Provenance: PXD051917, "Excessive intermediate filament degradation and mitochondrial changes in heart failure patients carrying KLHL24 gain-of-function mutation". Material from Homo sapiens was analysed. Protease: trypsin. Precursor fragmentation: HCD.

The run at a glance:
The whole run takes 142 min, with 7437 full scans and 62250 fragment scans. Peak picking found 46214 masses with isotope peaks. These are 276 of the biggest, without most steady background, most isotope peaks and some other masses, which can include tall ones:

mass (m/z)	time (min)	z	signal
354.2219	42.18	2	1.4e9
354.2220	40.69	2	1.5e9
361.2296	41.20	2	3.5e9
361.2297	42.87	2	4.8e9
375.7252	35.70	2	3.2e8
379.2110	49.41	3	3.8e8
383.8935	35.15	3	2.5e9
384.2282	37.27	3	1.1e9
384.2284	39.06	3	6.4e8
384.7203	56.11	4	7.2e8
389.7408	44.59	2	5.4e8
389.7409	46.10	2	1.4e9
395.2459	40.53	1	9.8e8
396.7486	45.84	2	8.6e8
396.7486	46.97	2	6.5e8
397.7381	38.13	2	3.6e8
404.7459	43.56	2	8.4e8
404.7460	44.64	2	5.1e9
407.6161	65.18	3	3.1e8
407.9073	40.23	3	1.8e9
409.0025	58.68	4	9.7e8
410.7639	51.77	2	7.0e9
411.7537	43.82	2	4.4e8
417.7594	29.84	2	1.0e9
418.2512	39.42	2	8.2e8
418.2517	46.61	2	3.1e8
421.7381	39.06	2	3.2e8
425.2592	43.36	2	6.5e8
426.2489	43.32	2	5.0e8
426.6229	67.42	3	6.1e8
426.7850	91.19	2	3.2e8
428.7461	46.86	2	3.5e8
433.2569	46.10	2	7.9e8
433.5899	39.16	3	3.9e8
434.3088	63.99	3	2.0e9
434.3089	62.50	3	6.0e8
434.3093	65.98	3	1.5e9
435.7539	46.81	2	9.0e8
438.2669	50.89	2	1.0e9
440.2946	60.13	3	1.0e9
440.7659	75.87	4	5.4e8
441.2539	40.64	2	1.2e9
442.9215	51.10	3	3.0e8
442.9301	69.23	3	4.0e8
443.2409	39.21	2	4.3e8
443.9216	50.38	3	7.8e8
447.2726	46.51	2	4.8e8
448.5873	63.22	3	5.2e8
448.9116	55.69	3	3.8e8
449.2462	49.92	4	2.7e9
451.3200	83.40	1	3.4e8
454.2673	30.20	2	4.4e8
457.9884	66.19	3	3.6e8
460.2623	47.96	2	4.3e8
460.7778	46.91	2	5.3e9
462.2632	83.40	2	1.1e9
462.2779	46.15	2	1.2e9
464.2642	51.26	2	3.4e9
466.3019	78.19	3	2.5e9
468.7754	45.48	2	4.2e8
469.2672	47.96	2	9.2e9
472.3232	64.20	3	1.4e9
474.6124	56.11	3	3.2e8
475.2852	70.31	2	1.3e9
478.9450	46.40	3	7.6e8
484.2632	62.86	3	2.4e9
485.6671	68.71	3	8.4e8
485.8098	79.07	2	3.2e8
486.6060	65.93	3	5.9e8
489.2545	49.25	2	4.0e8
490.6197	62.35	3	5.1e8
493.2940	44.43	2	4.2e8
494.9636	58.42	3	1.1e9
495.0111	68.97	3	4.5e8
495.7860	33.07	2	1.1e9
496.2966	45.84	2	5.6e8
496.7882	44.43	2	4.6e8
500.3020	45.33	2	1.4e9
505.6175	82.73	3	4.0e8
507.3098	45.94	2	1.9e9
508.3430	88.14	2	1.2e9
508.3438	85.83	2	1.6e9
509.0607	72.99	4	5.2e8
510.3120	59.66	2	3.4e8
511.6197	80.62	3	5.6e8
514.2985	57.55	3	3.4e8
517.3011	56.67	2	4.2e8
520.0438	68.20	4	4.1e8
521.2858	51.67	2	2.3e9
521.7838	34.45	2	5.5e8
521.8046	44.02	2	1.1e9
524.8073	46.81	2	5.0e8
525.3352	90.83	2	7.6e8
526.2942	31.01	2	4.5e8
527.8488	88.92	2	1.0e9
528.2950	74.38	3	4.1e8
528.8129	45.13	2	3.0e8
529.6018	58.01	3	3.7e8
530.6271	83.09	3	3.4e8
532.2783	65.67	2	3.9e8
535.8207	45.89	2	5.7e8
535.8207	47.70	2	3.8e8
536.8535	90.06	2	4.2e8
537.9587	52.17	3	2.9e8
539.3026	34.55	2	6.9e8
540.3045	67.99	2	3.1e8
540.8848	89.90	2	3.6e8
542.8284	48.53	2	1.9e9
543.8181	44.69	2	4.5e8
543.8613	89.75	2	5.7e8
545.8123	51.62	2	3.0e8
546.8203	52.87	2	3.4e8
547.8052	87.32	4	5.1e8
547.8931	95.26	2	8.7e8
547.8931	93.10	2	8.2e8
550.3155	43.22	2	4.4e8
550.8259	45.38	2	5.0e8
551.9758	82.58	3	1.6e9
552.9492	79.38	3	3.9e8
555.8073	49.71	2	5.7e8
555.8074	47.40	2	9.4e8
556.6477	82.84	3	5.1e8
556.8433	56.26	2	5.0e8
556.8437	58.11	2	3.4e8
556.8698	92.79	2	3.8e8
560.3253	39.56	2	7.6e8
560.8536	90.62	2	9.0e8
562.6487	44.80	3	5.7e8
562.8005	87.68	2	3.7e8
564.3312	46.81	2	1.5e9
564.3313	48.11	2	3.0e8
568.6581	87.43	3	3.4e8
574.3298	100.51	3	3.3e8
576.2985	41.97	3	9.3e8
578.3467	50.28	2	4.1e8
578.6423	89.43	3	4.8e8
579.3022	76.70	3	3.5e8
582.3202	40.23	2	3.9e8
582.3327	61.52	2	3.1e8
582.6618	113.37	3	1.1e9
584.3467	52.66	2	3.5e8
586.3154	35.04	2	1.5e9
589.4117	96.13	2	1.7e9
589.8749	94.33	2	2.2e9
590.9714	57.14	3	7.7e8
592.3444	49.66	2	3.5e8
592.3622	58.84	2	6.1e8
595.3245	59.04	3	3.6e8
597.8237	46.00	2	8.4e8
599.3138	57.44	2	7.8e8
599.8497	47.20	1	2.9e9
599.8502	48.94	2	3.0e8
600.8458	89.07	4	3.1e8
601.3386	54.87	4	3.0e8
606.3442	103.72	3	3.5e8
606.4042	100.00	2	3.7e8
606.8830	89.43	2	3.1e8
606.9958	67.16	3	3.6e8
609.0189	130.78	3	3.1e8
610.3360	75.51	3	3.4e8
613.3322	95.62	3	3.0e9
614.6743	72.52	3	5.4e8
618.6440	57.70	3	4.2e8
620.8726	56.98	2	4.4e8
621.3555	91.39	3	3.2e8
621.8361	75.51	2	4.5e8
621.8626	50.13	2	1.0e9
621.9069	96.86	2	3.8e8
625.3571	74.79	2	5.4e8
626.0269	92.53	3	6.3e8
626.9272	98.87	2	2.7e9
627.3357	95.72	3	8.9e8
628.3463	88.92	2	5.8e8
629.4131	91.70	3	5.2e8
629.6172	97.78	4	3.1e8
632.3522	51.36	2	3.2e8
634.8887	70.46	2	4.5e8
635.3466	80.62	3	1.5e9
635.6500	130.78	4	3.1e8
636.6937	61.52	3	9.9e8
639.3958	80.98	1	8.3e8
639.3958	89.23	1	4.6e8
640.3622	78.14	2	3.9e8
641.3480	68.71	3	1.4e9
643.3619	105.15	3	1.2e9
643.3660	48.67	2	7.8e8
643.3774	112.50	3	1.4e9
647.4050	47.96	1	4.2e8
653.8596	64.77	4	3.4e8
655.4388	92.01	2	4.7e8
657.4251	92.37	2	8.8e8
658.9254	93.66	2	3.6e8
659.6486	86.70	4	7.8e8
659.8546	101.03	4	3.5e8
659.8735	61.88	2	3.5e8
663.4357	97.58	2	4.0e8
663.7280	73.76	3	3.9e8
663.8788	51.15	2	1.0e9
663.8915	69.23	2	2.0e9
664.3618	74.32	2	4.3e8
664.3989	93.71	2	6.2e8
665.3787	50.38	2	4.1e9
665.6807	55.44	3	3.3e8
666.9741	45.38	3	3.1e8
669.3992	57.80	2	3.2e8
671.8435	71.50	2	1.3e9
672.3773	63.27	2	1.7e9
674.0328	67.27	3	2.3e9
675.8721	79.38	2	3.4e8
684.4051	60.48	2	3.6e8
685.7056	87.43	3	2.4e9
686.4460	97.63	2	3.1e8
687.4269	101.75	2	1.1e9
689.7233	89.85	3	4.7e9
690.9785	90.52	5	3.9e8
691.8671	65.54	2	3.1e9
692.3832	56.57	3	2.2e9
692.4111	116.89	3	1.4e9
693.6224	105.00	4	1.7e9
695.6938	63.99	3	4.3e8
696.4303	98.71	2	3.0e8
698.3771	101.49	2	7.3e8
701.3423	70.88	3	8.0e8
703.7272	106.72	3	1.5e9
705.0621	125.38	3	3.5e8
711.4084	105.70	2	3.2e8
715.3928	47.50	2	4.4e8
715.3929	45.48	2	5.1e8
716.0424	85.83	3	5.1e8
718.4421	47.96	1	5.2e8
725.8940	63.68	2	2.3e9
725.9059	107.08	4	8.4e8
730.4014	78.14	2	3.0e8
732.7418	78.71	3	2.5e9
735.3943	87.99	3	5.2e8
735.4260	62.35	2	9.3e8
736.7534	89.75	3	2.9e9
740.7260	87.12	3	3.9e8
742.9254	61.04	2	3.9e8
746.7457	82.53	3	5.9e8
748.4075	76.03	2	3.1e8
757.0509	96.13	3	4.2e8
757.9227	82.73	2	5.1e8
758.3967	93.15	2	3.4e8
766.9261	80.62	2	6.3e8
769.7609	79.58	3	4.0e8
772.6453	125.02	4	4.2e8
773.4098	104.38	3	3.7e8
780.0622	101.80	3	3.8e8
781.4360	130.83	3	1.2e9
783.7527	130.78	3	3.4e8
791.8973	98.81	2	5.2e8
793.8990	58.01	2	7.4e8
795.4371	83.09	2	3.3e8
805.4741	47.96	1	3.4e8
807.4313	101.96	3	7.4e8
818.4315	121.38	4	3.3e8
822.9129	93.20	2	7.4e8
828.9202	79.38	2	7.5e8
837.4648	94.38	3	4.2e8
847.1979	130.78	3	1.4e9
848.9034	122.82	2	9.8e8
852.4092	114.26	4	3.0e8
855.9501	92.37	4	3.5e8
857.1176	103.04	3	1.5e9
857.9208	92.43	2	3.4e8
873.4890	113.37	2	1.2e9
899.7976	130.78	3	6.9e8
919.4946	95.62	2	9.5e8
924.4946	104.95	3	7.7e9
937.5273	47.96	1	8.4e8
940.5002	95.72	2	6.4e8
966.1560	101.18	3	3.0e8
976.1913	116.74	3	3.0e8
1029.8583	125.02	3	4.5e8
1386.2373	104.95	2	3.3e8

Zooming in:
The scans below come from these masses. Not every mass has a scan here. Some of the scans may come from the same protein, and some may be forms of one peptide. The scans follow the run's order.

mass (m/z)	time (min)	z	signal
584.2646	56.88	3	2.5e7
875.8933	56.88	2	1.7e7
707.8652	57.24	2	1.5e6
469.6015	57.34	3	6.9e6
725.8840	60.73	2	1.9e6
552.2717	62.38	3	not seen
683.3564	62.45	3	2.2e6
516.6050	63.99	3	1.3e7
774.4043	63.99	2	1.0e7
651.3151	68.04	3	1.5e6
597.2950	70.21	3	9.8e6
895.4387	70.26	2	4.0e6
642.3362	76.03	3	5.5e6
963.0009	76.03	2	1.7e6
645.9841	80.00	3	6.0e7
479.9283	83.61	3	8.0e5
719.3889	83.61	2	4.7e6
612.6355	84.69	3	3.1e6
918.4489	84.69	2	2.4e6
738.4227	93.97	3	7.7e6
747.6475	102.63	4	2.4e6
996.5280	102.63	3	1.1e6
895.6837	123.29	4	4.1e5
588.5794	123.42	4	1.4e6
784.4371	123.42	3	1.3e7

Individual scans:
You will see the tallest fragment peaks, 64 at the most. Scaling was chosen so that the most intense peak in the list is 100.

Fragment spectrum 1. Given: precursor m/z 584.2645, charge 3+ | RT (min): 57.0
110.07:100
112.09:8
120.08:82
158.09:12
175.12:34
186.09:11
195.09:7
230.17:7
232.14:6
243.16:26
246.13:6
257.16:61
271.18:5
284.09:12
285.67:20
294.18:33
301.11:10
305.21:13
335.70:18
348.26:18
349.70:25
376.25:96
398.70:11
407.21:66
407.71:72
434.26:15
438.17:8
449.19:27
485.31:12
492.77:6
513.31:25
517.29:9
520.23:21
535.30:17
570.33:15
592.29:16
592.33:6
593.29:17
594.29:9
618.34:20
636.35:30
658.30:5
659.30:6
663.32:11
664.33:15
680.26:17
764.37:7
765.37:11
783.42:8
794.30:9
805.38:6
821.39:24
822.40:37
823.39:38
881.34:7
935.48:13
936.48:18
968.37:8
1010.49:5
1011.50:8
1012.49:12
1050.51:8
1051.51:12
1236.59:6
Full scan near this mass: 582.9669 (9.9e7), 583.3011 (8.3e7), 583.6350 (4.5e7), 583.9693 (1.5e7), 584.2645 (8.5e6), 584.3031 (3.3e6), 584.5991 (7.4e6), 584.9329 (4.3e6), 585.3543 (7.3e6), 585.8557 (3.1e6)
Proposed peptide: (+304.21)-ETTFSSNC(+57.02)AGC(+57.02)GR
Est. probability: 99%
Source protein: Actin-binding LIM protein 1 (ABLIM1, O14639)
Assigned peaks:
175.12 → y1
232.14 → y2
449.19 → y4
520.23 → y5
680.26 → y6
794.30 → y7
881.34 → y8
968.37 → y9
434.26 → b1
535.30 → b2
636.35 → b3
783.42 → b4
158.09 → y1-NH3
517.29 → b2-H2O
618.34 → b3-H2O
112.09 → R-NH3 immonium
120.08 → F immonium
305.21 → whole tag

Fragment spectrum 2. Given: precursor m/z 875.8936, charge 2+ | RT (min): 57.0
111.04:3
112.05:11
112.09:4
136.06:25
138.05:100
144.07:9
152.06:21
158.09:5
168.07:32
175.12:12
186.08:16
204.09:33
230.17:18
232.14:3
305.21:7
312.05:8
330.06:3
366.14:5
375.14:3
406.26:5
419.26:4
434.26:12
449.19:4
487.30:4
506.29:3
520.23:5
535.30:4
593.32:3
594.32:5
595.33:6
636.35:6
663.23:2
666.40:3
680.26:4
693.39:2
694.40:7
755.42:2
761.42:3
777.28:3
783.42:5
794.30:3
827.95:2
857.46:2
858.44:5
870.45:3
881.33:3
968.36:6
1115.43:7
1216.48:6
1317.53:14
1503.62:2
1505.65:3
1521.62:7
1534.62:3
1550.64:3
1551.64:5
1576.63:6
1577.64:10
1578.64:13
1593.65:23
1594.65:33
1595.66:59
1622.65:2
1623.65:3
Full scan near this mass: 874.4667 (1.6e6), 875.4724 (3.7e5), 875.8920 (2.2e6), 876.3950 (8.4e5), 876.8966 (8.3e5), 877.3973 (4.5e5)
Same neutral mass as scan 1, in a different charge state and at about the same time. Shared peaks include that scan's y1, y2, y4, y5, y6, y7, y8 and y9.
Proposed peptide: (+304.21)-ETTFSSNC(+57.02)AGC(+57.02)GR
Est. probability: 99%
Source protein: Actin-binding LIM protein 1 (ABLIM1, O14639)
Assigned peaks:
175.12 → y1
232.14 → y2
449.19 → y4
520.23 → y5
680.26 → y6
794.30 → y7
881.33 → y8
968.36 → y9
1115.43 → y10
1216.48 → y11
1317.53 → y12
434.26 → b1
535.30 → b2
636.35 → b3
783.42 → b4
870.45 → b5
158.09 → y1-NH3
375.14 → y3-NH3
663.23 → y6-NH3
777.28 → y7-NH3
406.26 → a1
755.42 → a4
112.09 → R-NH3 immonium
305.21 → whole tag

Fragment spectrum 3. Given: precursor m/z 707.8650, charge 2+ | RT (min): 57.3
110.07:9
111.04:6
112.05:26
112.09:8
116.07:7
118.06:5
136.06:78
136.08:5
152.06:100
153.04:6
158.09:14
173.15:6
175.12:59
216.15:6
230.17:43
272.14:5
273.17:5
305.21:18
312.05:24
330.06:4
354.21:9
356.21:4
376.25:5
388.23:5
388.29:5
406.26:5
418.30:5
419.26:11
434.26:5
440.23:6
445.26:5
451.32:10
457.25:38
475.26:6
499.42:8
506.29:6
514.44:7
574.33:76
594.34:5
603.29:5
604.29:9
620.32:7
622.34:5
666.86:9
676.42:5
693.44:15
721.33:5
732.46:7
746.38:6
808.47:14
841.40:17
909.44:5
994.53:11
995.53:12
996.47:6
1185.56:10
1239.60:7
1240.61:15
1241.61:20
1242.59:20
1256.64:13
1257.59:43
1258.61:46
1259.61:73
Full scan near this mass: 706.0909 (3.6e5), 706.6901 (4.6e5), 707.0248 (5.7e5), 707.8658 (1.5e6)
Proposed peptide: (+304.21)-NSYGDVSGGVR
Est. probability: 99%
Source protein: Actin-binding LIM protein 1 (ABLIM1, O14639)
Assigned peaks:
175.12 → y1
388.23 → y4
475.26 → y5
574.33 → y6
746.38 → y8
909.44 → y9
996.47 → y10
419.26 → b1
506.29 → b2
841.40 → b5
1240.61 → b10
158.09 → y1-NH3
457.25 → y5-H2O
112.09 → R-NH3 immonium
136.08 → Y immonium
305.21 → whole tag
1241.61 → b10 13C

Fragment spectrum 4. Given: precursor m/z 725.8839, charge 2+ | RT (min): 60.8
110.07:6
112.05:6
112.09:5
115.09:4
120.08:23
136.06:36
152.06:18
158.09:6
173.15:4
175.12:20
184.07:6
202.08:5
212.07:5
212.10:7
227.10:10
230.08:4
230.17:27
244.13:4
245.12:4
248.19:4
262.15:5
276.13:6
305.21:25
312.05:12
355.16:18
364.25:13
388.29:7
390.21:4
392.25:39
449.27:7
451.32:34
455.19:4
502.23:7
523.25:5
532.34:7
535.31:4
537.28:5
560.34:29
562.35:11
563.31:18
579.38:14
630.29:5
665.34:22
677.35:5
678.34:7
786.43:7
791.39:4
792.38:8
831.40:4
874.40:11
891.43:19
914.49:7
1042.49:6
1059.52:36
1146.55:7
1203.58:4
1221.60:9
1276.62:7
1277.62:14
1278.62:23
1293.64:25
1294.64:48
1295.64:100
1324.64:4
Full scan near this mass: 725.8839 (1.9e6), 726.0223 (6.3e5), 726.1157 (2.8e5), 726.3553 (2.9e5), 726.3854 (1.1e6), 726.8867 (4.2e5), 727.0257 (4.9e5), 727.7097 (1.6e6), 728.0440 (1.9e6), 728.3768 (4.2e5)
Proposed peptide: (+304.21)-SPAPEQFQSR
Est. probability: 99%
Source protein: SH3 domain-binding protein 4 (SH3BP4, Q9P0V3)
Assigned peaks:
175.12 → y1
262.15 → y2
390.21 → y3
537.28 → y4
665.34 → y5
891.43 → y7
1059.52 → y9
392.25 → b1
560.34 → b3
786.43 → b5
914.49 → b6
158.09 → y1-NH3
245.12 → y2-NH3
874.40 → y7-NH3
1042.49 → y9-NH3
364.25 → a1
532.34 → a3
355.16 → internal-PEQ
502.23 → internal-PEQF
523.25 → internal-PAPEQ
630.29 → internal-PEQFQ
112.09 → R-NH3 immonium
120.08 → F immonium
305.21 → whole tag

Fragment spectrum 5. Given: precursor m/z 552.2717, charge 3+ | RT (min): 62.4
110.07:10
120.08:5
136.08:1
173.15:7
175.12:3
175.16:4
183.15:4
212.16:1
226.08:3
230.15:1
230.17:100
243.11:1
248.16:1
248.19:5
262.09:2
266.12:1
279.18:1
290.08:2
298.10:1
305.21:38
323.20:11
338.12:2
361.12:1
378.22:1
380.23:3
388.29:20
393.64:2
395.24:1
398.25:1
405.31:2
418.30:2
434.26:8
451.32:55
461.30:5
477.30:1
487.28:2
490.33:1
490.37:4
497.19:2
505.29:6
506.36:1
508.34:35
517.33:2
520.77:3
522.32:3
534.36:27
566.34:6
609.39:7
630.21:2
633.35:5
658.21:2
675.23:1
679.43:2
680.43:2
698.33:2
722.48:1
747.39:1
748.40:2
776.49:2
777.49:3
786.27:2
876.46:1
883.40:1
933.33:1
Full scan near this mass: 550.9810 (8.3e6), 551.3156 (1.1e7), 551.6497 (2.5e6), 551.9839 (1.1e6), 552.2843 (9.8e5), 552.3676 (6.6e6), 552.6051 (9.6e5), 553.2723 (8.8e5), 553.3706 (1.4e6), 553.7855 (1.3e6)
Proposed peptide: C(+57.02)EAC(+57.02)HQFITGK(+304.21)
Est. probability: 99%
Source protein: Actin-binding LIM protein 1 (ABLIM1, O14639)
Assigned peaks:
451.32 → y1
508.34 → y2
609.39 → y3
722.48 → y4
290.08 → b2
361.12 → b3
658.21 → b5
786.27 → b6
393.64 → b6++
933.33 → b7
490.33 → y2-H2O
262.09 → a2
630.21 → a5
497.19 → internal-AC(+57.02)HQ
110.07 → H immonium
120.08 → F immonium
305.21 → whole tag

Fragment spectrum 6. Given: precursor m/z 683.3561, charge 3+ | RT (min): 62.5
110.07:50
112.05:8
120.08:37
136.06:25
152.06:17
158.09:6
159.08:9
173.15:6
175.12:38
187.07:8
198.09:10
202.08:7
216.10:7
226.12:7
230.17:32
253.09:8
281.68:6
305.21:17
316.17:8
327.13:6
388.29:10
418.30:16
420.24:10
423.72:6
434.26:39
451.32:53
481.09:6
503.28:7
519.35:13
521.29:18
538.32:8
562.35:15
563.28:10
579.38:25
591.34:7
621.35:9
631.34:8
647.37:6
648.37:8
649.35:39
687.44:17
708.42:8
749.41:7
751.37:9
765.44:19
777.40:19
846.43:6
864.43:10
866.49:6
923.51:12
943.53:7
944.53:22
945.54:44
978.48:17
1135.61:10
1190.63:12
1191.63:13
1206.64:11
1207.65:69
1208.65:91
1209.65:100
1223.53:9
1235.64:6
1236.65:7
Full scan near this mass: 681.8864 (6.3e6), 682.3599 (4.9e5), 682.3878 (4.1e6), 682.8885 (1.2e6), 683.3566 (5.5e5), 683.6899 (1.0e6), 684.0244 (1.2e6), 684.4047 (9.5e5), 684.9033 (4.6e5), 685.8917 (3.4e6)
Proposed peptide: (+304.21)-ESQQSNFGTGEQK(+304.21)
Est. probability: 99%
Source protein: AF4/FMR2 family member 4 (AFF4, Q9UHB7)
Assigned peaks:
451.32 → y1
579.38 → y2
708.42 → y3
765.44 → y4
866.49 → y5
923.51 → y6
434.26 → b1
521.29 → b2
649.35 → b3
777.40 → b4
864.43 → b5
978.48 → b6
562.35 → y2-NH3
281.68 → y2-NH3++
503.28 → b2-H2O
631.34 → b3-H2O
846.43 → b5-H2O
621.35 → a3
749.41 → a4
198.09 → internal-GTG-H2O
216.10 → internal-GTG
120.08 → F immonium
305.21 → whole tag

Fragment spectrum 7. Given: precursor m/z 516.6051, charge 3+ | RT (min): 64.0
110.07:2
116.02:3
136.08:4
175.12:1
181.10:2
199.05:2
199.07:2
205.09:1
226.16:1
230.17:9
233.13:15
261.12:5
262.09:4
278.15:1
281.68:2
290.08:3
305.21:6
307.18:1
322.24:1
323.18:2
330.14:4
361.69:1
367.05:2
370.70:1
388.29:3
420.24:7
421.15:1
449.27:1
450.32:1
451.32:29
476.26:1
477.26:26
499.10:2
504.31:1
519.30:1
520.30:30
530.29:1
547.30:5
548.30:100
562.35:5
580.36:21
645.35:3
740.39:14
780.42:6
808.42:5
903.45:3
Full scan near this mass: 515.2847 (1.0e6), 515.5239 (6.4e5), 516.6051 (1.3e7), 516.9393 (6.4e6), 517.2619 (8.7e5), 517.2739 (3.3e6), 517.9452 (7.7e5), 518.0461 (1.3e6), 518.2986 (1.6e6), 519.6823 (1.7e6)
Proposed peptide: (+304.21)-DGAPYC(+57.02)EK(+304.21)
Est. probability: 99%
Source protein: Actin-binding LIM protein 1 (ABLIM1, O14639)
Assigned peaks:
451.32 → y1
226.16 → y1++
580.36 → y2
740.39 → y3
370.70 → y3++
903.45 → y4
420.24 → b1
477.26 → b2
548.30 → b3
645.35 → b4
808.42 → b5
562.35 → y2-H2O
281.68 → y2-H2O++
361.69 → y3-H2O++
530.29 → b3-H2O
449.27 → a2
520.30 → a3
780.42 → a5
233.13 → internal-PY-CO
261.12 → internal-PY
262.09 → internal-C(+57.02)E-CO
290.08 → internal-C(+57.02)E
421.15 → internal-PYC(+57.02)
136.08 → Y immonium
305.21 → whole tag

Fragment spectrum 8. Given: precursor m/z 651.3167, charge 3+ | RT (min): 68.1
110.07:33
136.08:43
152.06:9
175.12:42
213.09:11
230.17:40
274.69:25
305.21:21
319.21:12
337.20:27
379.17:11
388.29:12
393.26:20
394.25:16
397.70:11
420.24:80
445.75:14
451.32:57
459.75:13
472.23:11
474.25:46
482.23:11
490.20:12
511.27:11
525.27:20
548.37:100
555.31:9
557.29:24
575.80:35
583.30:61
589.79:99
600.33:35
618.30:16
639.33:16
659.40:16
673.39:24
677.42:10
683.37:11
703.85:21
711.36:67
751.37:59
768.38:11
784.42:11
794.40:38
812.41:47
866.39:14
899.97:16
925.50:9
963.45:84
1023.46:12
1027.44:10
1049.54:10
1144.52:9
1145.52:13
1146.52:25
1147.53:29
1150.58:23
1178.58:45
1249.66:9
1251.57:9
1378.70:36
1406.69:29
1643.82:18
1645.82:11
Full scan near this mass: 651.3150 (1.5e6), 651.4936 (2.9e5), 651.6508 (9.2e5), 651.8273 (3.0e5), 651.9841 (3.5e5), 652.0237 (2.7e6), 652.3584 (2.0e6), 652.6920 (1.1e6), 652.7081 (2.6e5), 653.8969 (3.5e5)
Proposed peptide: (+304.21)-DYQTLPDGHM(+15.99)PAMR
Est. probability: 98%
Source protein: Actin-binding LIM protein 1 (ABLIM1, O14639)
Assigned peaks:
175.12 → y1
474.25 → y4
1027.44 → y9
420.24 → b1
583.30 → b2
711.36 → b3
812.41 → b4
925.50 → b5
557.29 → y5-CH4SO
751.37 → y7-CH4SO
866.39 → y8-CH4SO
963.45 → y9-CH4SO
794.40 → b4-H2O
555.31 → a2
683.37 → a3
784.42 → a4
110.07 → H immonium
136.08 → Y immonium
305.21 → whole tag
Probably co-isolated: (+304.21)-RPDSSAMEVEPK(+304.21) [z=3] - y1 451.32, y2 548.37, b3 673.39, y3 677.42, b7 1049.54, b8 1178.58, b10 1406.69

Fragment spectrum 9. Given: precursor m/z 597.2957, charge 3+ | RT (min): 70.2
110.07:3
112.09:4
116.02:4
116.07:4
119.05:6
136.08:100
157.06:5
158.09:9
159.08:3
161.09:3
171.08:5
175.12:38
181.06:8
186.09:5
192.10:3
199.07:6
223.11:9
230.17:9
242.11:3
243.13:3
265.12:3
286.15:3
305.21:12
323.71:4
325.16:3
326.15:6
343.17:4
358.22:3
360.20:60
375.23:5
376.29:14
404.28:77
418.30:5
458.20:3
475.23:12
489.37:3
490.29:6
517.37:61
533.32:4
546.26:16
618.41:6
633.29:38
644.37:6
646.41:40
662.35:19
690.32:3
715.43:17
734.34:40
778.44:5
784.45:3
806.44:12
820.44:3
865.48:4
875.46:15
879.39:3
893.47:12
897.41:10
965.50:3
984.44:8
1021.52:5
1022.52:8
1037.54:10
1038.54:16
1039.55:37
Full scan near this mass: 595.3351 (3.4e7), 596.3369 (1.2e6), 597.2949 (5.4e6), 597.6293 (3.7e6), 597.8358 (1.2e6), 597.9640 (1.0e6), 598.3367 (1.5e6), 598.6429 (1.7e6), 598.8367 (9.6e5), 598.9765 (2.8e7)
Proposed peptide: (+304.21)-VIEC(+57.02)SYTSADGQR
Est. probability: 99%
Source protein: 7-dehydrocholesterol reductase (DHCR7, Q9UBM7)
Assigned peaks:
175.12 → y1
360.20 → y3
475.23 → y4
546.26 → y5
633.29 → y6
734.34 → y7
897.41 → y8
984.44 → y9
404.28 → b1
517.37 → b2
646.41 → b3
806.44 → b4
893.47 → b5
158.09 → y1-NH3
286.15 → y2-NH3
343.17 → y3-NH3
458.20 → y4-NH3
265.12 → y5-NH3++
879.39 → y8-H2O
875.46 → b5-H2O
376.29 → a1
489.37 → a2
618.41 → a3
778.44 → a4
865.48 → a5
159.08 → internal-SA
186.09 → internal-GQ
243.13 → internal-IE
112.09 → R-NH3 immonium
136.08 → Y immonium
305.21 → whole tag

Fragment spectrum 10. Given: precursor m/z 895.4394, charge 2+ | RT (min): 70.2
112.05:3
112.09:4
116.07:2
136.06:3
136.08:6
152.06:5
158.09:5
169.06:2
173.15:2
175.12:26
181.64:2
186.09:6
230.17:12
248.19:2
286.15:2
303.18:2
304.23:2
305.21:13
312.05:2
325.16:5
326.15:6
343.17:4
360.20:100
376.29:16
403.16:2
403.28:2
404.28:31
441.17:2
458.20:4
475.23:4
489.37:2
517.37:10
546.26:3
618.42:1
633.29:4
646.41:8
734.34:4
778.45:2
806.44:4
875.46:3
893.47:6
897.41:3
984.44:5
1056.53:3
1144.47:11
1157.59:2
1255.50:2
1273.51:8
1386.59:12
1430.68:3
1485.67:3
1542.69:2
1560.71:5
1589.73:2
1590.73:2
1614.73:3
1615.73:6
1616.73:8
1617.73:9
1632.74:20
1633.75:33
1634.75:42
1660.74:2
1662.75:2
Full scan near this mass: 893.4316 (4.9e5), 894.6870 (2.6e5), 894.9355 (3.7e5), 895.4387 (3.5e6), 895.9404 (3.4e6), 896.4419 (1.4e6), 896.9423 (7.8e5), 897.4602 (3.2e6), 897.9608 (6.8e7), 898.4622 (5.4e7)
The same neutral mass as scan 9, in a different charge state and at about the same time. The peaks in common include scan 9's y1, y3, y4, y5, y6, y7, y8 and y9.
Proposed peptide: (+304.21)-VIEC(+57.02)SYTSADGQR
Est. probability: 99%
Source protein: 7-dehydrocholesterol reductase (DHCR7, Q9UBM7)
Assigned peaks:
175.12 → y1
303.18 → y2
360.20 → y3
475.23 → y4
546.26 → y5
633.29 → y6
734.34 → y7
897.41 → y8
984.44 → y9
1144.47 → y10
1273.51 → y11
1386.59 → y12
404.28 → b1
517.37 → b2
646.41 → b3
806.44 → b4
893.47 → b5
1056.53 → b6
1157.59 → b7
1430.68 → b10
158.09 → y1-NH3
286.15 → y2-NH3
343.17 → y3-NH3
458.20 → y4-NH3
1255.50 → y11-H2O
875.46 → b5-H2O
376.29 → a1
489.37 → a2
618.42 → a3
778.45 → a4
186.09 → internal-GQ
403.16 → internal-IEC(+57.02)
112.09 → R-NH3 immonium
136.08 → Y immonium
305.21 → whole tag

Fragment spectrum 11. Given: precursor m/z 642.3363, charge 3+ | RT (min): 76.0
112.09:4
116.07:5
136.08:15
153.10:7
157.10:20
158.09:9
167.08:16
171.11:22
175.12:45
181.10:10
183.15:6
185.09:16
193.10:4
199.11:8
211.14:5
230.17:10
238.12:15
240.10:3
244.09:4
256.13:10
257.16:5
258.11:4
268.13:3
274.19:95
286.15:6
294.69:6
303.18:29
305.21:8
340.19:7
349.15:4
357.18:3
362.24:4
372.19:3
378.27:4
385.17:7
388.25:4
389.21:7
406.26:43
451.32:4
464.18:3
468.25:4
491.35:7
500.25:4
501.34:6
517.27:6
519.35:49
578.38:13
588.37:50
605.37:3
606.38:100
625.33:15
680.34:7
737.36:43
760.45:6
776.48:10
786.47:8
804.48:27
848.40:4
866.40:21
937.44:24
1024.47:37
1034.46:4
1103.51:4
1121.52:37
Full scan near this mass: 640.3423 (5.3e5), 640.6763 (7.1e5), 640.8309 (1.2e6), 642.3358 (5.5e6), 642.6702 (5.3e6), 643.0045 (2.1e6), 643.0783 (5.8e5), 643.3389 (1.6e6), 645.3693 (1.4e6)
Proposed peptide: (+304.21)-TLSPTPSAEGYQDVR
Est. probability: 99%
Source protein: Actin-binding LIM protein 1 (ABLIM1, O14639)
Assigned peaks:
175.12 → y1
274.19 → y2
389.21 → y3
517.27 → y4
680.34 → y5
737.36 → y6
866.40 → y7
937.44 → y8
1024.47 → y9
1121.52 → y10
406.26 → b1
519.35 → b2
606.38 → b3
804.48 → b5
158.09 → y1-NH3
257.16 → y2-NH3
372.19 → y3-NH3
500.25 → y4-NH3
848.40 → y7-H2O
1103.51 → y10-H2O
501.34 → b2-H2O
588.37 → b3-H2O
786.47 → b5-H2O
378.27 → a1
491.35 → a2
578.38 → a3
776.48 → a5
157.10 → internal-SP-CO
167.08 → internal-SP-H2O
171.11 → internal-PT-CO
181.10 → internal-PT-H2O
185.09 → internal-SP
199.11 → internal-PT
238.12 → internal-PSA-H2O
240.10 → internal-AEG-H2O
244.09 → internal-QD
256.13 → internal-PSA
258.11 → internal-AEG
349.15 → internal-GYQ
357.18 → internal-TPSA
385.17 → internal-PSAE
464.18 → internal-GYQD
112.09 → R-NH3 immonium
136.08 → Y immonium
305.21 → whole tag

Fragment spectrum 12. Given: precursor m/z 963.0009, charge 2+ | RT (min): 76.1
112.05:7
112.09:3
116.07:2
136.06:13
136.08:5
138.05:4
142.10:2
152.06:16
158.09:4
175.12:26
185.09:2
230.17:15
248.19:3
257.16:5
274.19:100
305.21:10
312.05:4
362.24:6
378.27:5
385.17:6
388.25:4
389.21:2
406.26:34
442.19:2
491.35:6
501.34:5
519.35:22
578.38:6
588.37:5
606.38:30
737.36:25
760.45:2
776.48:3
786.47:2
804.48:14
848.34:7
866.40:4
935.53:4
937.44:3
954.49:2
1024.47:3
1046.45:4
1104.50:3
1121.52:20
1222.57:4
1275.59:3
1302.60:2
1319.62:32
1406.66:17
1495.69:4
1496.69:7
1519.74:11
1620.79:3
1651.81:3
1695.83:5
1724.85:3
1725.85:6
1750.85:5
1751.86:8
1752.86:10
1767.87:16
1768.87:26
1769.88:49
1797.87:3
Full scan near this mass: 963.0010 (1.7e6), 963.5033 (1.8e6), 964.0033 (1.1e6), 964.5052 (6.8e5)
The same neutral mass as scan 11, in a different charge state and at about the same time. Recurring here: that scan's y1, y2, y3, y6, y7, y8, y9 and y10.
Proposed peptide: (+304.21)-TLSPTPSAEGYQDVR
Est. probability: 99%
Source protein: Actin-binding LIM protein 1 (ABLIM1, O14639)
Assigned peaks:
175.12 → y1
274.19 → y2
389.21 → y3
737.36 → y6
866.40 → y7
937.44 → y8
1024.47 → y9
1121.52 → y10
1222.57 → y11
1319.62 → y12
1406.66 → y13
1519.74 → y14
406.26 → b1
519.35 → b2
606.38 → b3
804.48 → b5
1651.81 → b13
158.09 → y1-NH3
257.16 → y2-NH3
1104.50 → y10-NH3
1302.60 → y12-NH3
501.34 → b2-H2O
588.37 → b3-H2O
786.47 → b5-H2O
378.27 → a1
491.35 → a2
578.38 → a3
776.48 → a5
954.49 → parent-NH3++
185.09 → internal-SP
385.17 → internal-PSAE
442.19 → internal-PSAEG
112.09 → R-NH3 immonium
136.08 → Y immonium
305.21 → whole tag

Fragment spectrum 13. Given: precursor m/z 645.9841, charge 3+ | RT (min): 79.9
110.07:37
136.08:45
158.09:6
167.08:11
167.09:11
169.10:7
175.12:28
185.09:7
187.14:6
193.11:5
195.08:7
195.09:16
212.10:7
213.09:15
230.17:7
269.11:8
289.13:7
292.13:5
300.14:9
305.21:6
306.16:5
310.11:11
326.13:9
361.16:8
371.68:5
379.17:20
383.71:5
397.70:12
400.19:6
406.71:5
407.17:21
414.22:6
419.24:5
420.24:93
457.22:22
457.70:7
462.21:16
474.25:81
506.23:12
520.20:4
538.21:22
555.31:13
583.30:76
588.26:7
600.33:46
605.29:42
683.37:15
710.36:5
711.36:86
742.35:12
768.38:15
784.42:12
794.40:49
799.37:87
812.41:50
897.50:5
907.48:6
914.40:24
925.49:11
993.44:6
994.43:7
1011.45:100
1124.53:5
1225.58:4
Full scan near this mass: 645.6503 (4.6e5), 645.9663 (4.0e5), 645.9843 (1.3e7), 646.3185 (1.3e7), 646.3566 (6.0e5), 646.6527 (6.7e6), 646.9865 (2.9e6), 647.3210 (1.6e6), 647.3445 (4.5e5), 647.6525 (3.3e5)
Against scan 8, the neutral mass is about 16.00 Da lighter. The peaks in common include scan 8's b1, b2, b3, b4, b5, y1 and y4. Moved by the same mass: scan 8's y9 to 1011.45.
Proposed peptide: (+304.21)-DYQTLPDGHMPAMR
Est. probability: 99%
Source protein: Actin-binding LIM protein 1 (ABLIM1, O14639)
Assigned peaks:
175.12 → y1
306.16 → y2
474.25 → y4
605.29 → y5
742.35 → y6
371.68 → y6++
799.37 → y7
400.19 → y7++
914.40 → y8
457.70 → y8++
1011.45 → y9
506.23 → y9++
1124.53 → y10
1225.58 → y11
420.24 → b1
583.30 → b2
711.36 → b3
812.41 → b4
925.49 → b5
158.09 → y1-NH3
289.13 → y2-NH3
457.22 → y4-NH3
588.26 → y5-NH3
993.44 → y9-H2O
994.43 → y9-NH3
794.40 → b4-H2O
907.48 → b5-H2O
555.31 → a2
683.37 → a3
784.42 → a4
897.50 → a5
167.09 → internal-GH-CO
169.10 → internal-PA
185.09 → internal-PD-CO
195.09 → internal-GH
213.09 → internal-PD
269.11 → internal-HM
292.13 → internal-YQ
300.14 → internal-MPA
310.11 → internal-DGH
326.13 → internal-GHM
407.17 → internal-PDGH
538.21 → internal-PDGHM
110.07 → H immonium
136.08 → Y immonium
305.21 → whole tag

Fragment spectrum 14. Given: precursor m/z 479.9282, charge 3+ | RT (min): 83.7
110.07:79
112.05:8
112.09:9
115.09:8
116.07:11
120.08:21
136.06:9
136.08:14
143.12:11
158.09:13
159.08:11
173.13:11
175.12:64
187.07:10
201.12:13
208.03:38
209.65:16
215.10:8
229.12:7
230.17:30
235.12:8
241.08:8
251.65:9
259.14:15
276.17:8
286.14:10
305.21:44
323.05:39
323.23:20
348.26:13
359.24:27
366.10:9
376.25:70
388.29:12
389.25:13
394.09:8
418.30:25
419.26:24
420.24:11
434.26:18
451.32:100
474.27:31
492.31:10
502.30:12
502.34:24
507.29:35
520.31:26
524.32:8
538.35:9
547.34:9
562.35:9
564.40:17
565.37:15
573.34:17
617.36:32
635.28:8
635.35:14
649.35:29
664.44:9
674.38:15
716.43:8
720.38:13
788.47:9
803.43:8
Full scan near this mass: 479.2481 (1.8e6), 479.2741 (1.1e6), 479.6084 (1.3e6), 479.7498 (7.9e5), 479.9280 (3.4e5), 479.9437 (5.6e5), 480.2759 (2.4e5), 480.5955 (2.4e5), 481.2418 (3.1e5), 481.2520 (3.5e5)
Proposed peptide: (+304.21)-AMQETVDALR
Est. probability: 99%
Source protein: Kinesin-like protein KIF21A (KIF21A, Q7Z4S6)
Assigned peaks:
175.12 → y1
359.24 → y3
474.27 → y4
573.34 → y5
674.38 → y6
803.43 → y7
376.25 → b1
507.29 → b2
635.35 → b3
158.09 → y1-NH3
348.26 → a1
286.14 → internal-VDA
112.09 → R-NH3 immonium
305.21 → whole tag
Probably co-isolated: (+304.21)-NTEAVDLITR [z=3] - y2 276.17, y3 389.25, y4 502.34, b2 520.31, y5 617.36, b3 649.35, y6 716.43, b4 720.38

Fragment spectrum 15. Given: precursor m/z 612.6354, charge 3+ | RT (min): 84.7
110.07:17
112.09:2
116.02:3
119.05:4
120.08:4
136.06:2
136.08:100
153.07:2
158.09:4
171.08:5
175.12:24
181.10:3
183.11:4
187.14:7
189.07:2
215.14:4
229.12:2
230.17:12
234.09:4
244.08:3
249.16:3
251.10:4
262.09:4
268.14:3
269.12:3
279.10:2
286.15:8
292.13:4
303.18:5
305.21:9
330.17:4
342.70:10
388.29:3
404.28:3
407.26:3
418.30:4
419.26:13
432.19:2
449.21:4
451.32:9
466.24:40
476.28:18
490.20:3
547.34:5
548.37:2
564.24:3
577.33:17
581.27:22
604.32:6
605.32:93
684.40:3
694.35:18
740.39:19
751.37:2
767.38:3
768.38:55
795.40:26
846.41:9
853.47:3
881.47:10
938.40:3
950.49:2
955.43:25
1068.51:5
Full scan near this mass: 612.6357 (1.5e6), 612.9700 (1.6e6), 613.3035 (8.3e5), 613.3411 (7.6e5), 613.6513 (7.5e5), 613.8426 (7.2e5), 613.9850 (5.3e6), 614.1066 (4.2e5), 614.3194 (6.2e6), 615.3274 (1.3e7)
Proposed peptide: (+304.21)-NGEYLC(+57.02)TLDYQR
Est. probability: 99%
Source protein: Actin-binding LIM protein 1 (ABLIM1, O14639)
Assigned peaks:
175.12 → y1
303.18 → y2
466.24 → y3
581.27 → y4
694.35 → y5
795.40 → y6
955.43 → y7
1068.51 → y8
419.26 → b1
476.28 → b2
605.32 → b3
768.38 → b4
881.47 → b5
158.09 → y1-NH3
286.15 → y2-NH3
449.21 → y3-NH3
564.24 → y4-NH3
938.40 → y7-NH3
577.33 → a3
740.39 → a4
853.47 → a5
187.14 → internal-TL-CO
215.14 → internal-TL
229.12 → internal-LD
234.09 → internal-C(+57.02)T-CO
244.08 → internal-C(+57.02)T-H2O
251.10 → internal-DY-CO
262.09 → internal-C(+57.02)T
279.10 → internal-DY
292.13 → internal-YQ
330.17 → internal-TLD
490.20 → internal-C(+57.02)TLD
112.09 → R-NH3 immonium
136.08 → Y immonium
305.21 → whole tag

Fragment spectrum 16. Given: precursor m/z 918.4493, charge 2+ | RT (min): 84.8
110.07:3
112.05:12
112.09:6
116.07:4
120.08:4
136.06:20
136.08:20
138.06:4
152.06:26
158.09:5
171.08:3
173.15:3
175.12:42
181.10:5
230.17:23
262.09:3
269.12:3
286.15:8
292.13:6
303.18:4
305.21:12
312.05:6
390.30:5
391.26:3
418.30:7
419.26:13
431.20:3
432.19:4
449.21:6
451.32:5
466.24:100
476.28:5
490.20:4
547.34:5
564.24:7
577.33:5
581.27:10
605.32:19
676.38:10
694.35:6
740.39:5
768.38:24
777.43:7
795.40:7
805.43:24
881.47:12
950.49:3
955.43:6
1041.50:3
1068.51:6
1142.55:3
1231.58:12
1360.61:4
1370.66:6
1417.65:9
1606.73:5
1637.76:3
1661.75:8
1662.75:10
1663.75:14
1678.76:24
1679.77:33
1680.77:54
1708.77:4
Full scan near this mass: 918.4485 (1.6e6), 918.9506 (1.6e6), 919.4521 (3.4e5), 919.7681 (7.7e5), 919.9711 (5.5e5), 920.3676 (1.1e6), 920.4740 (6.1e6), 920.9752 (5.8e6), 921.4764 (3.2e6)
The same neutral mass as scan 15, in a different charge state and at about the same time. The peaks in common include scan 15's y1, y2, y3, y4, y5, y6, y7 and y8.
Proposed peptide: (+304.21)-NGEYLC(+57.02)TLDYQR
Est. probability: 99%
Source protein: Actin-binding LIM protein 1 (ABLIM1, O14639)
Assigned peaks:
175.12 → y1
303.18 → y2
466.24 → y3
581.27 → y4
694.35 → y5
795.40 → y6
955.43 → y7
1068.51 → y8
1231.58 → y9
1360.61 → y10
1417.65 → y11
419.26 → b1
476.28 → b2
605.32 → b3
768.38 → b4
881.47 → b5
1041.50 → b6
1142.55 → b7
1370.66 → b9
158.09 → y1-NH3
286.15 → y2-NH3
449.21 → y3-NH3
564.24 → y4-NH3
391.26 → a1
577.33 → a3
740.39 → a4
262.09 → internal-C(+57.02)T
292.13 → internal-YQ
490.20 → internal-C(+57.02)TLD
112.09 → R-NH3 immonium
136.08 → Y immonium
305.21 → whole tag

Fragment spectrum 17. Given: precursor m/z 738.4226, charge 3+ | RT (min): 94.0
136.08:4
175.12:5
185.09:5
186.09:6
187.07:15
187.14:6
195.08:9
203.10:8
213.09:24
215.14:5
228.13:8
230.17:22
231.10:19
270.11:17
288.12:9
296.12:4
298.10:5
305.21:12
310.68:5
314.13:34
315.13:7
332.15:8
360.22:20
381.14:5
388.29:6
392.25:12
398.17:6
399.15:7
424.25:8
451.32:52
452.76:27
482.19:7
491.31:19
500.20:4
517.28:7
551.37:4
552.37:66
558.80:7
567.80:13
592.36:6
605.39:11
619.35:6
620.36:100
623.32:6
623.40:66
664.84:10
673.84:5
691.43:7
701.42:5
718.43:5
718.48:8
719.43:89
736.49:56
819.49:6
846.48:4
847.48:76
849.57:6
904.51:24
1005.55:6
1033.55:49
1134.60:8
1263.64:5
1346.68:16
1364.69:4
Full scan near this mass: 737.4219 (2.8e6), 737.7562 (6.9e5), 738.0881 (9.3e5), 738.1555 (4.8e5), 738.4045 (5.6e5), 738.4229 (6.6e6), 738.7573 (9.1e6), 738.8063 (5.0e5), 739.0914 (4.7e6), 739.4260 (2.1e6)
Proposed peptide: (+304.21)-SVEVQGETETIIATK(+304.21)
Est. probability: 99%
Source protein: General vesicular transport factor p115 (USO1, O60763)
Assigned peaks:
451.32 → y1
552.37 → y2
623.40 → y3
736.49 → y4
849.57 → y5
392.25 → b1
491.31 → b2
620.36 → b3
719.43 → b4
847.48 → b5
904.51 → b6
1033.55 → b7
1134.60 → b8
1263.64 → b9
1364.69 → b10
605.39 → y3-H2O
718.48 → y4-H2O
701.42 → b4-H2O
1346.68 → b10-H2O
592.36 → a3
691.43 → a4
819.49 → a5
1005.55 → a7
186.09 → internal-QG
187.07 → internal-GE
187.14 → internal-TI-CO
203.10 → internal-ET-CO
213.09 → internal-ET-H2O
215.14 → internal-TI
228.13 → internal-VQ
231.10 → internal-ET
270.11 → internal-GET-H2O
288.12 → internal-GET
314.13 → internal-TET-H2O
315.13 → internal-QGE
332.15 → internal-TET
305.21 → whole tag

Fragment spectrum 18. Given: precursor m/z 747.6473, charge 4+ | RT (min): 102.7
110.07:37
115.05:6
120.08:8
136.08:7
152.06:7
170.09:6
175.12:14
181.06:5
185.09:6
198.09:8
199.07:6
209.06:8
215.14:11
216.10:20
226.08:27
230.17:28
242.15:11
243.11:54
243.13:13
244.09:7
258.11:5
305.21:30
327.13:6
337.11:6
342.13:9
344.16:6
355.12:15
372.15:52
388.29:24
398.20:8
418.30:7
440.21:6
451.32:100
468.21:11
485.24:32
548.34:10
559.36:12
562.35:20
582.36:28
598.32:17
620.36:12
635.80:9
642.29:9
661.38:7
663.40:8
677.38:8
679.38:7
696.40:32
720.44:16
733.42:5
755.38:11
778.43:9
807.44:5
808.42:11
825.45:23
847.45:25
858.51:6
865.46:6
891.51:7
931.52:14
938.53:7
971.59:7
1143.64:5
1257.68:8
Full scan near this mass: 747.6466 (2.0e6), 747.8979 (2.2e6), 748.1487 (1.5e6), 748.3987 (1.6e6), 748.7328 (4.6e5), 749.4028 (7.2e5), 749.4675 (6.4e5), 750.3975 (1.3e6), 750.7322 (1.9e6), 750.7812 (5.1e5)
Proposed peptide: NQELLQSQLTEK(+304.21)DSMIENMK(+304.21)
Est. probability: 90%
Source protein: General vesicular transport factor p115 (USO1, O60763)
Assigned peaks:
451.32 → y1
582.36 → y2
696.40 → y3
825.45 → y4
938.53 → y5
243.11 → b2
372.15 → b3
485.24 → b4
598.32 → b5
679.38 → y3-NH3
807.44 → y4-H2O
808.42 → y4-NH3
226.08 → b2-NH3
355.12 → b3-NH3
468.21 → b4-NH3
344.16 → a3
198.09 → internal-QS-H2O
215.14 → internal-LT
216.10 → internal-QS
242.15 → internal-LQ
243.13 → internal-EL
244.09 → internal-EN
258.11 → internal-QE
548.34 → internal-K(+304.21)D
562.35 → internal-EK(+304.21)
663.40 → internal-TEK(+304.21)
677.38 → internal-EK(+304.21)D
778.43 → internal-TEK(+304.21)D
305.21 → whole tag

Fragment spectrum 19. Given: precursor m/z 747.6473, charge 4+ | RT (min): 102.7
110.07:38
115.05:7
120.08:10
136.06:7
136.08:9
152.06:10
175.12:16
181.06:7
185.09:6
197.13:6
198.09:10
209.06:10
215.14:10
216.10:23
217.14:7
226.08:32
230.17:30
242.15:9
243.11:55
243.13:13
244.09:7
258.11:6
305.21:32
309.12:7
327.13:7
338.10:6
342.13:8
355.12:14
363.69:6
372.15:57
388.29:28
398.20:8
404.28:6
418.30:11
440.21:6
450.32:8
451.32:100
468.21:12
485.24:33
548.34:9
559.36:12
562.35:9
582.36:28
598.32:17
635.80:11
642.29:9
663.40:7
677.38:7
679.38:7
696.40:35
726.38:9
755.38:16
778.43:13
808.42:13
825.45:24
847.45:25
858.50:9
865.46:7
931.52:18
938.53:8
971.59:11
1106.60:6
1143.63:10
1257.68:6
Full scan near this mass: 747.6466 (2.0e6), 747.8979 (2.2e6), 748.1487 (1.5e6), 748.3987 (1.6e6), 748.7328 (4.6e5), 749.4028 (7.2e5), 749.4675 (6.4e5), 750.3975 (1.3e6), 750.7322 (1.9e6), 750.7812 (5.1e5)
The same precursor as scan 18 and at about the same time. Shared peaks include scan 18's b3, b4, b5, y1, y2, y3, y4 and y5.
Proposed peptide: NQELLQSQLTEK(+304.21)DSMIENMK(+304.21)
Est. probability: 99%
Source protein: General vesicular transport factor p115 (USO1, O60763)
Assigned peaks:
451.32 → y1
582.36 → y2
696.40 → y3
825.45 → y4
938.53 → y5
243.11 → b2
372.15 → b3
485.24 → b4
598.32 → b5
726.38 → b6
679.38 → y3-NH3
808.42 → y4-NH3
226.08 → b2-NH3
355.12 → b3-NH3
468.21 → b4-NH3
197.13 → internal-LT-H2O
198.09 → internal-QS-H2O
215.14 → internal-LT
216.10 → internal-QS
242.15 → internal-LQ
243.13 → internal-EL
244.09 → internal-EN
258.11 → internal-QE
548.34 → internal-K(+304.21)D
562.35 → internal-EK(+304.21)
663.40 → internal-TEK(+304.21)
677.38 → internal-EK(+304.21)D
778.43 → internal-TEK(+304.21)D
305.21 → whole tag

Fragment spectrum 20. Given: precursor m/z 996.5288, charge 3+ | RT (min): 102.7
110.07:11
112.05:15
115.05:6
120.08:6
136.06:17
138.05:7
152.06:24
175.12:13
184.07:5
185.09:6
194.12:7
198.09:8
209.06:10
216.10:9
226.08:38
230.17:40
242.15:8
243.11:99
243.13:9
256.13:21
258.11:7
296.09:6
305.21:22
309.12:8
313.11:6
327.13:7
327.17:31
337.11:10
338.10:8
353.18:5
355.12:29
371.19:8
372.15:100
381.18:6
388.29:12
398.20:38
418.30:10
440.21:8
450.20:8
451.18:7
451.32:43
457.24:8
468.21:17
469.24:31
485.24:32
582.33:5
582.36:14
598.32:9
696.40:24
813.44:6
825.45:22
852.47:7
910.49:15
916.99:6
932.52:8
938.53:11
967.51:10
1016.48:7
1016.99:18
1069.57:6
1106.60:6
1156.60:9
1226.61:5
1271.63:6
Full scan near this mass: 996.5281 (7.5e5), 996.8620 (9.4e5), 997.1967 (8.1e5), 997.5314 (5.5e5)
Same neutral mass as scan 18, in a different charge state and at about the same time. Recurring here: scan 18's b3, b4, b5, y1, y2, y3, y4 and y5.
Proposed peptide: NQELLQSQLTEK(+304.21)DSMIENMK(+304.21)
Est. probability: 99%
Source protein: General vesicular transport factor p115 (USO1, O60763)
Assigned peaks:
451.32 → y1
582.36 → y2
696.40 → y3
825.45 → y4
938.53 → y5
1069.57 → y6
1156.60 → y7
1271.63 → y8
852.47 → y9++
916.99 → y10++
967.51 → y11++
243.11 → b2
372.15 → b3
485.24 → b4
598.32 → b5
226.08 → b2-NH3
355.12 → b3-NH3
468.21 → b4-NH3
457.24 → a4
198.09 → internal-QS-H2O
216.10 → internal-QS
242.15 → internal-LQ
243.13 → internal-EL
258.11 → internal-QE
353.18 → internal-QEL-H2O
371.19 → internal-QEL
305.21 → whole tag

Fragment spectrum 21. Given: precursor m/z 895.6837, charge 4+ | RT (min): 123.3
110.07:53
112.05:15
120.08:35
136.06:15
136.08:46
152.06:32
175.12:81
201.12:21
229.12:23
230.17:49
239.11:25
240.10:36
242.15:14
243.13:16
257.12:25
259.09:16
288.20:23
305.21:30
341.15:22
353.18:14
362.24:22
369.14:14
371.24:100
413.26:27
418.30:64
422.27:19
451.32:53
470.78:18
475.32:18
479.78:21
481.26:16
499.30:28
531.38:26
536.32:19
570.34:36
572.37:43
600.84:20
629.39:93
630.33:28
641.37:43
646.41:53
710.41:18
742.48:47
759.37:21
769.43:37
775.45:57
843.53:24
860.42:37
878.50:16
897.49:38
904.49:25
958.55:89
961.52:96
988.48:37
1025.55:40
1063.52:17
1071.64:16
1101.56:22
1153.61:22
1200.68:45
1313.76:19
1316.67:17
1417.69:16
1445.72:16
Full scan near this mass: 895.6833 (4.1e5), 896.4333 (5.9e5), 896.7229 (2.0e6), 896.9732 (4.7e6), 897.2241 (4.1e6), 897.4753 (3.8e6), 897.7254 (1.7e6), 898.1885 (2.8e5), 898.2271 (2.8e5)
Proposed peptide: (+304.21)-IIDEEGVESINDMFHENAMLQTENNNLR
Est. probability: 99%
Source protein: Kinesin-like protein KIF21A (KIF21A, Q7Z4S6)
Assigned peaks:
175.12 → y1
288.20 → y2
630.33 → y5
759.37 → y6
860.42 → y7
988.48 → y8
1101.56 → y9
1417.69 → y12
418.30 → b1
531.38 → b2
646.41 → b3
775.45 → b4
904.49 → b5
961.52 → b6
110.07 → H immonium
120.08 → F immonium
305.21 → whole tag

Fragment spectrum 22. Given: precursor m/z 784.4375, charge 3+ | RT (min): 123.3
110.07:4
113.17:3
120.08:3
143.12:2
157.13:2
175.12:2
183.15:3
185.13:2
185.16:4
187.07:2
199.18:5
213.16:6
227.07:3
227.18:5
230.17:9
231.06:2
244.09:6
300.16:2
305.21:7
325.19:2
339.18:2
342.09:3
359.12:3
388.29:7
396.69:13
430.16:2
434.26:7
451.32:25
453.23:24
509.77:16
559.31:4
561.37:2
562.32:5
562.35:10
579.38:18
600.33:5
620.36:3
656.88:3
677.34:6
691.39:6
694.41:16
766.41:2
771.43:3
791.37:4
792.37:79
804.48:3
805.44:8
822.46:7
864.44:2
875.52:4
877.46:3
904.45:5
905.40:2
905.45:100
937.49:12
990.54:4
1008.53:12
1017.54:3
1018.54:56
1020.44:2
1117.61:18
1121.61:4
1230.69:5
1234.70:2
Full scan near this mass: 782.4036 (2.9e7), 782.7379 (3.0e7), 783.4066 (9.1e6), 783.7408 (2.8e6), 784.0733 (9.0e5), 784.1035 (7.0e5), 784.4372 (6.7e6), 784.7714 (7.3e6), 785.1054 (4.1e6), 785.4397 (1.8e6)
Proposed peptide: (+304.21)-EQDDLLVLLADQDQK(+304.21)
Est. probability: 99%
Source protein: General vesicular transport factor p115 (USO1, O60763)
Assigned peaks:
451.32 → y1
579.38 → y2
694.41 → y3
822.46 → y4
937.49 → y5
1008.53 → y6
1121.61 → y7
1234.70 → y8
434.26 → b1
562.32 → b2
677.34 → b3
792.37 → b4
905.45 → b5
1018.54 → b6
1117.61 → b7
1230.69 → b8
561.37 → y2-H2O
562.35 → y2-NH3
805.44 → y4-NH3
877.46 → a5
990.54 → a6
157.13 → internal-LA-CO
185.13 → internal-LA
185.16 → internal-LV-CO
187.07 → internal-AD
199.18 → internal-LL-CO
213.16 → internal-LV
227.18 → internal-LL
231.06 → internal-DD
244.09 → internal-QD
300.16 → internal-LAD
359.12 → internal-QDD
430.16 → internal-ADQD
305.21 → whole tag

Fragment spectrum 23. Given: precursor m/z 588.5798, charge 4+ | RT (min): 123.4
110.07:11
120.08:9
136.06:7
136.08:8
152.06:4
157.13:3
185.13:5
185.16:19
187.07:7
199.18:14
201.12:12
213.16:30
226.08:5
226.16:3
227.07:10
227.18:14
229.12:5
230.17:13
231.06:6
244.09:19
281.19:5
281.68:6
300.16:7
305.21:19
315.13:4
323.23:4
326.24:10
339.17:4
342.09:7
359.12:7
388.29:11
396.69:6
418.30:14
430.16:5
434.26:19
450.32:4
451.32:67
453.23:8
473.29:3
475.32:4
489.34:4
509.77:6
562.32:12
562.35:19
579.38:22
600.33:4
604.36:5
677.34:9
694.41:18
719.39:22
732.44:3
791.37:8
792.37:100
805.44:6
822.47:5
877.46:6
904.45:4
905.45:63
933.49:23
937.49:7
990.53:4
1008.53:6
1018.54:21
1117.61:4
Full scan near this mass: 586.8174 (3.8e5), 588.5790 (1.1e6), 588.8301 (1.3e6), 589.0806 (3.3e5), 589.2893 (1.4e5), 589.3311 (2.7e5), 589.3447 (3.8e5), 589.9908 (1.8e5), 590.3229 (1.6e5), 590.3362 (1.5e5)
The same neutral mass as scan 22, at another charge and at about the same time. Shared peaks include that scan's b6, b7, y1, y2, y3, y4, y5 and y6.
Proposed peptide: (+304.21)-EQDDLLVLLADQDQK(+304.21)
Est. probability: 99%
Source protein: General vesicular transport factor p115 (USO1, O60763)
Assigned peaks:
451.32 → y1
226.16 → y1++
579.38 → y2
694.41 → y3
822.47 → y4
937.49 → y5
1008.53 → y6
434.26 → b1
562.32 → b2
677.34 → b3
792.37 → b4
905.45 → b5
1018.54 → b6
1117.61 → b7
562.35 → y2-NH3
281.68 → y2-NH3++
805.44 → y4-NH3
877.46 → a5
157.13 → internal-LA-CO
185.13 → internal-LA
185.16 → internal-LV-CO
187.07 → internal-AD
199.18 → internal-LL-CO
201.12 → internal-DL-CO
213.16 → internal-LV
227.18 → internal-LL
229.12 → internal-DL
231.06 → internal-DD
244.09 → internal-QD
300.16 → internal-LAD
315.13 → internal-ADQ
326.24 → internal-LLV
359.12 → internal-QDD
430.16 → internal-ADQD
305.21 → whole tag

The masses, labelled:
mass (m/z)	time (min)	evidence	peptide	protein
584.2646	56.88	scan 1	(+304.21)-ETTFSSNC(+57.02)AGC(+57.02)GR	ABLIM1
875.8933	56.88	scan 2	(+304.21)-ETTFSSNC(+57.02)AGC(+57.02)GR	ABLIM1
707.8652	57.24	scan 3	(+304.21)-NSYGDVSGGVR	ABLIM1
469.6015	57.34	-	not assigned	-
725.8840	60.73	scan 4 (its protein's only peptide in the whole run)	(+304.21)-SPAPEQFQSR	SH3BP4 (rests on one peptide)
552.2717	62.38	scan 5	C(+57.02)EAC(+57.02)HQFITGK(+304.21)	ABLIM1
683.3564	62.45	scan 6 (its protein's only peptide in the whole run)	(+304.21)-ESQQSNFGTGEQK(+304.21)	AFF4 (rests on one peptide)
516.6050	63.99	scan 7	(+304.21)-DGAPYC(+57.02)EK(+304.21)	ABLIM1
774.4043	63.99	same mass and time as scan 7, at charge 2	(+304.21)-DGAPYC(+57.02)EK(+304.21)	ABLIM1
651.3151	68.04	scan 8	(+304.21)-DYQTLPDGHM(+15.99)PAMR	ABLIM1
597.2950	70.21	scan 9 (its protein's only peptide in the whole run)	(+304.21)-VIEC(+57.02)SYTSADGQR	DHCR7 (rests on one peptide)
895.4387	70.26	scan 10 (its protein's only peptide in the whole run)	(+304.21)-VIEC(+57.02)SYTSADGQR	DHCR7 (rests on one peptide)
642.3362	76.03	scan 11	(+304.21)-TLSPTPSAEGYQDVR	ABLIM1
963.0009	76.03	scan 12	(+304.21)-TLSPTPSAEGYQDVR	ABLIM1
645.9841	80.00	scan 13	(+304.21)-DYQTLPDGHMPAMR	ABLIM1
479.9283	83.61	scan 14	(+304.21)-AMQETVDALR	KIF21A
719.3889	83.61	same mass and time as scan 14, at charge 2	(+304.21)-AMQETVDALR	KIF21A
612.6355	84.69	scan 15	(+304.21)-NGEYLC(+57.02)TLDYQR	ABLIM1
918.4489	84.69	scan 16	(+304.21)-NGEYLC(+57.02)TLDYQR	ABLIM1
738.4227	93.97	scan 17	(+304.21)-SVEVQGETETIIATK(+304.21)	USO1
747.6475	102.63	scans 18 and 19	NQELLQSQLTEK(+304.21)DSMIENMK(+304.21)	USO1
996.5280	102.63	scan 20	NQELLQSQLTEK(+304.21)DSMIENMK(+304.21)	USO1
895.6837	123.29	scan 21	(+304.21)-IIDEEGVESINDMFHENAMLQTENNNLR	KIF21A
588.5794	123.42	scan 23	(+304.21)-EQDDLLVLLADQDQK(+304.21)	USO1
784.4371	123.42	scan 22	(+304.21)-EQDDLLVLLADQDQK(+304.21)	USO1

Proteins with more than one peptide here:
- Scans 1, 2, 3, 5, 7, 8, 11, 12, 13, 15 and 16: 7 peptides of Actin-binding LIM protein 1 (ABLIM1, O14639). These scans cover residues 141-152, 219-231, 268-275, 285-295, 429-443 and 676-700 of its 778 residues.
- Scans 14 and 21: 2 peptides of Kinesin-like protein KIF21A (KIF21A, Q7Z4S6). These scans cover residues 409-436 and 441-450 of its 1674 residues.
- Scans 17, 18, 19, 20, 22 and 23: 3 peptides of General vesicular transport factor p115 (USO1, O60763). These scans cover residues 745-764, 828-842 and 905-919 of its 962 residues.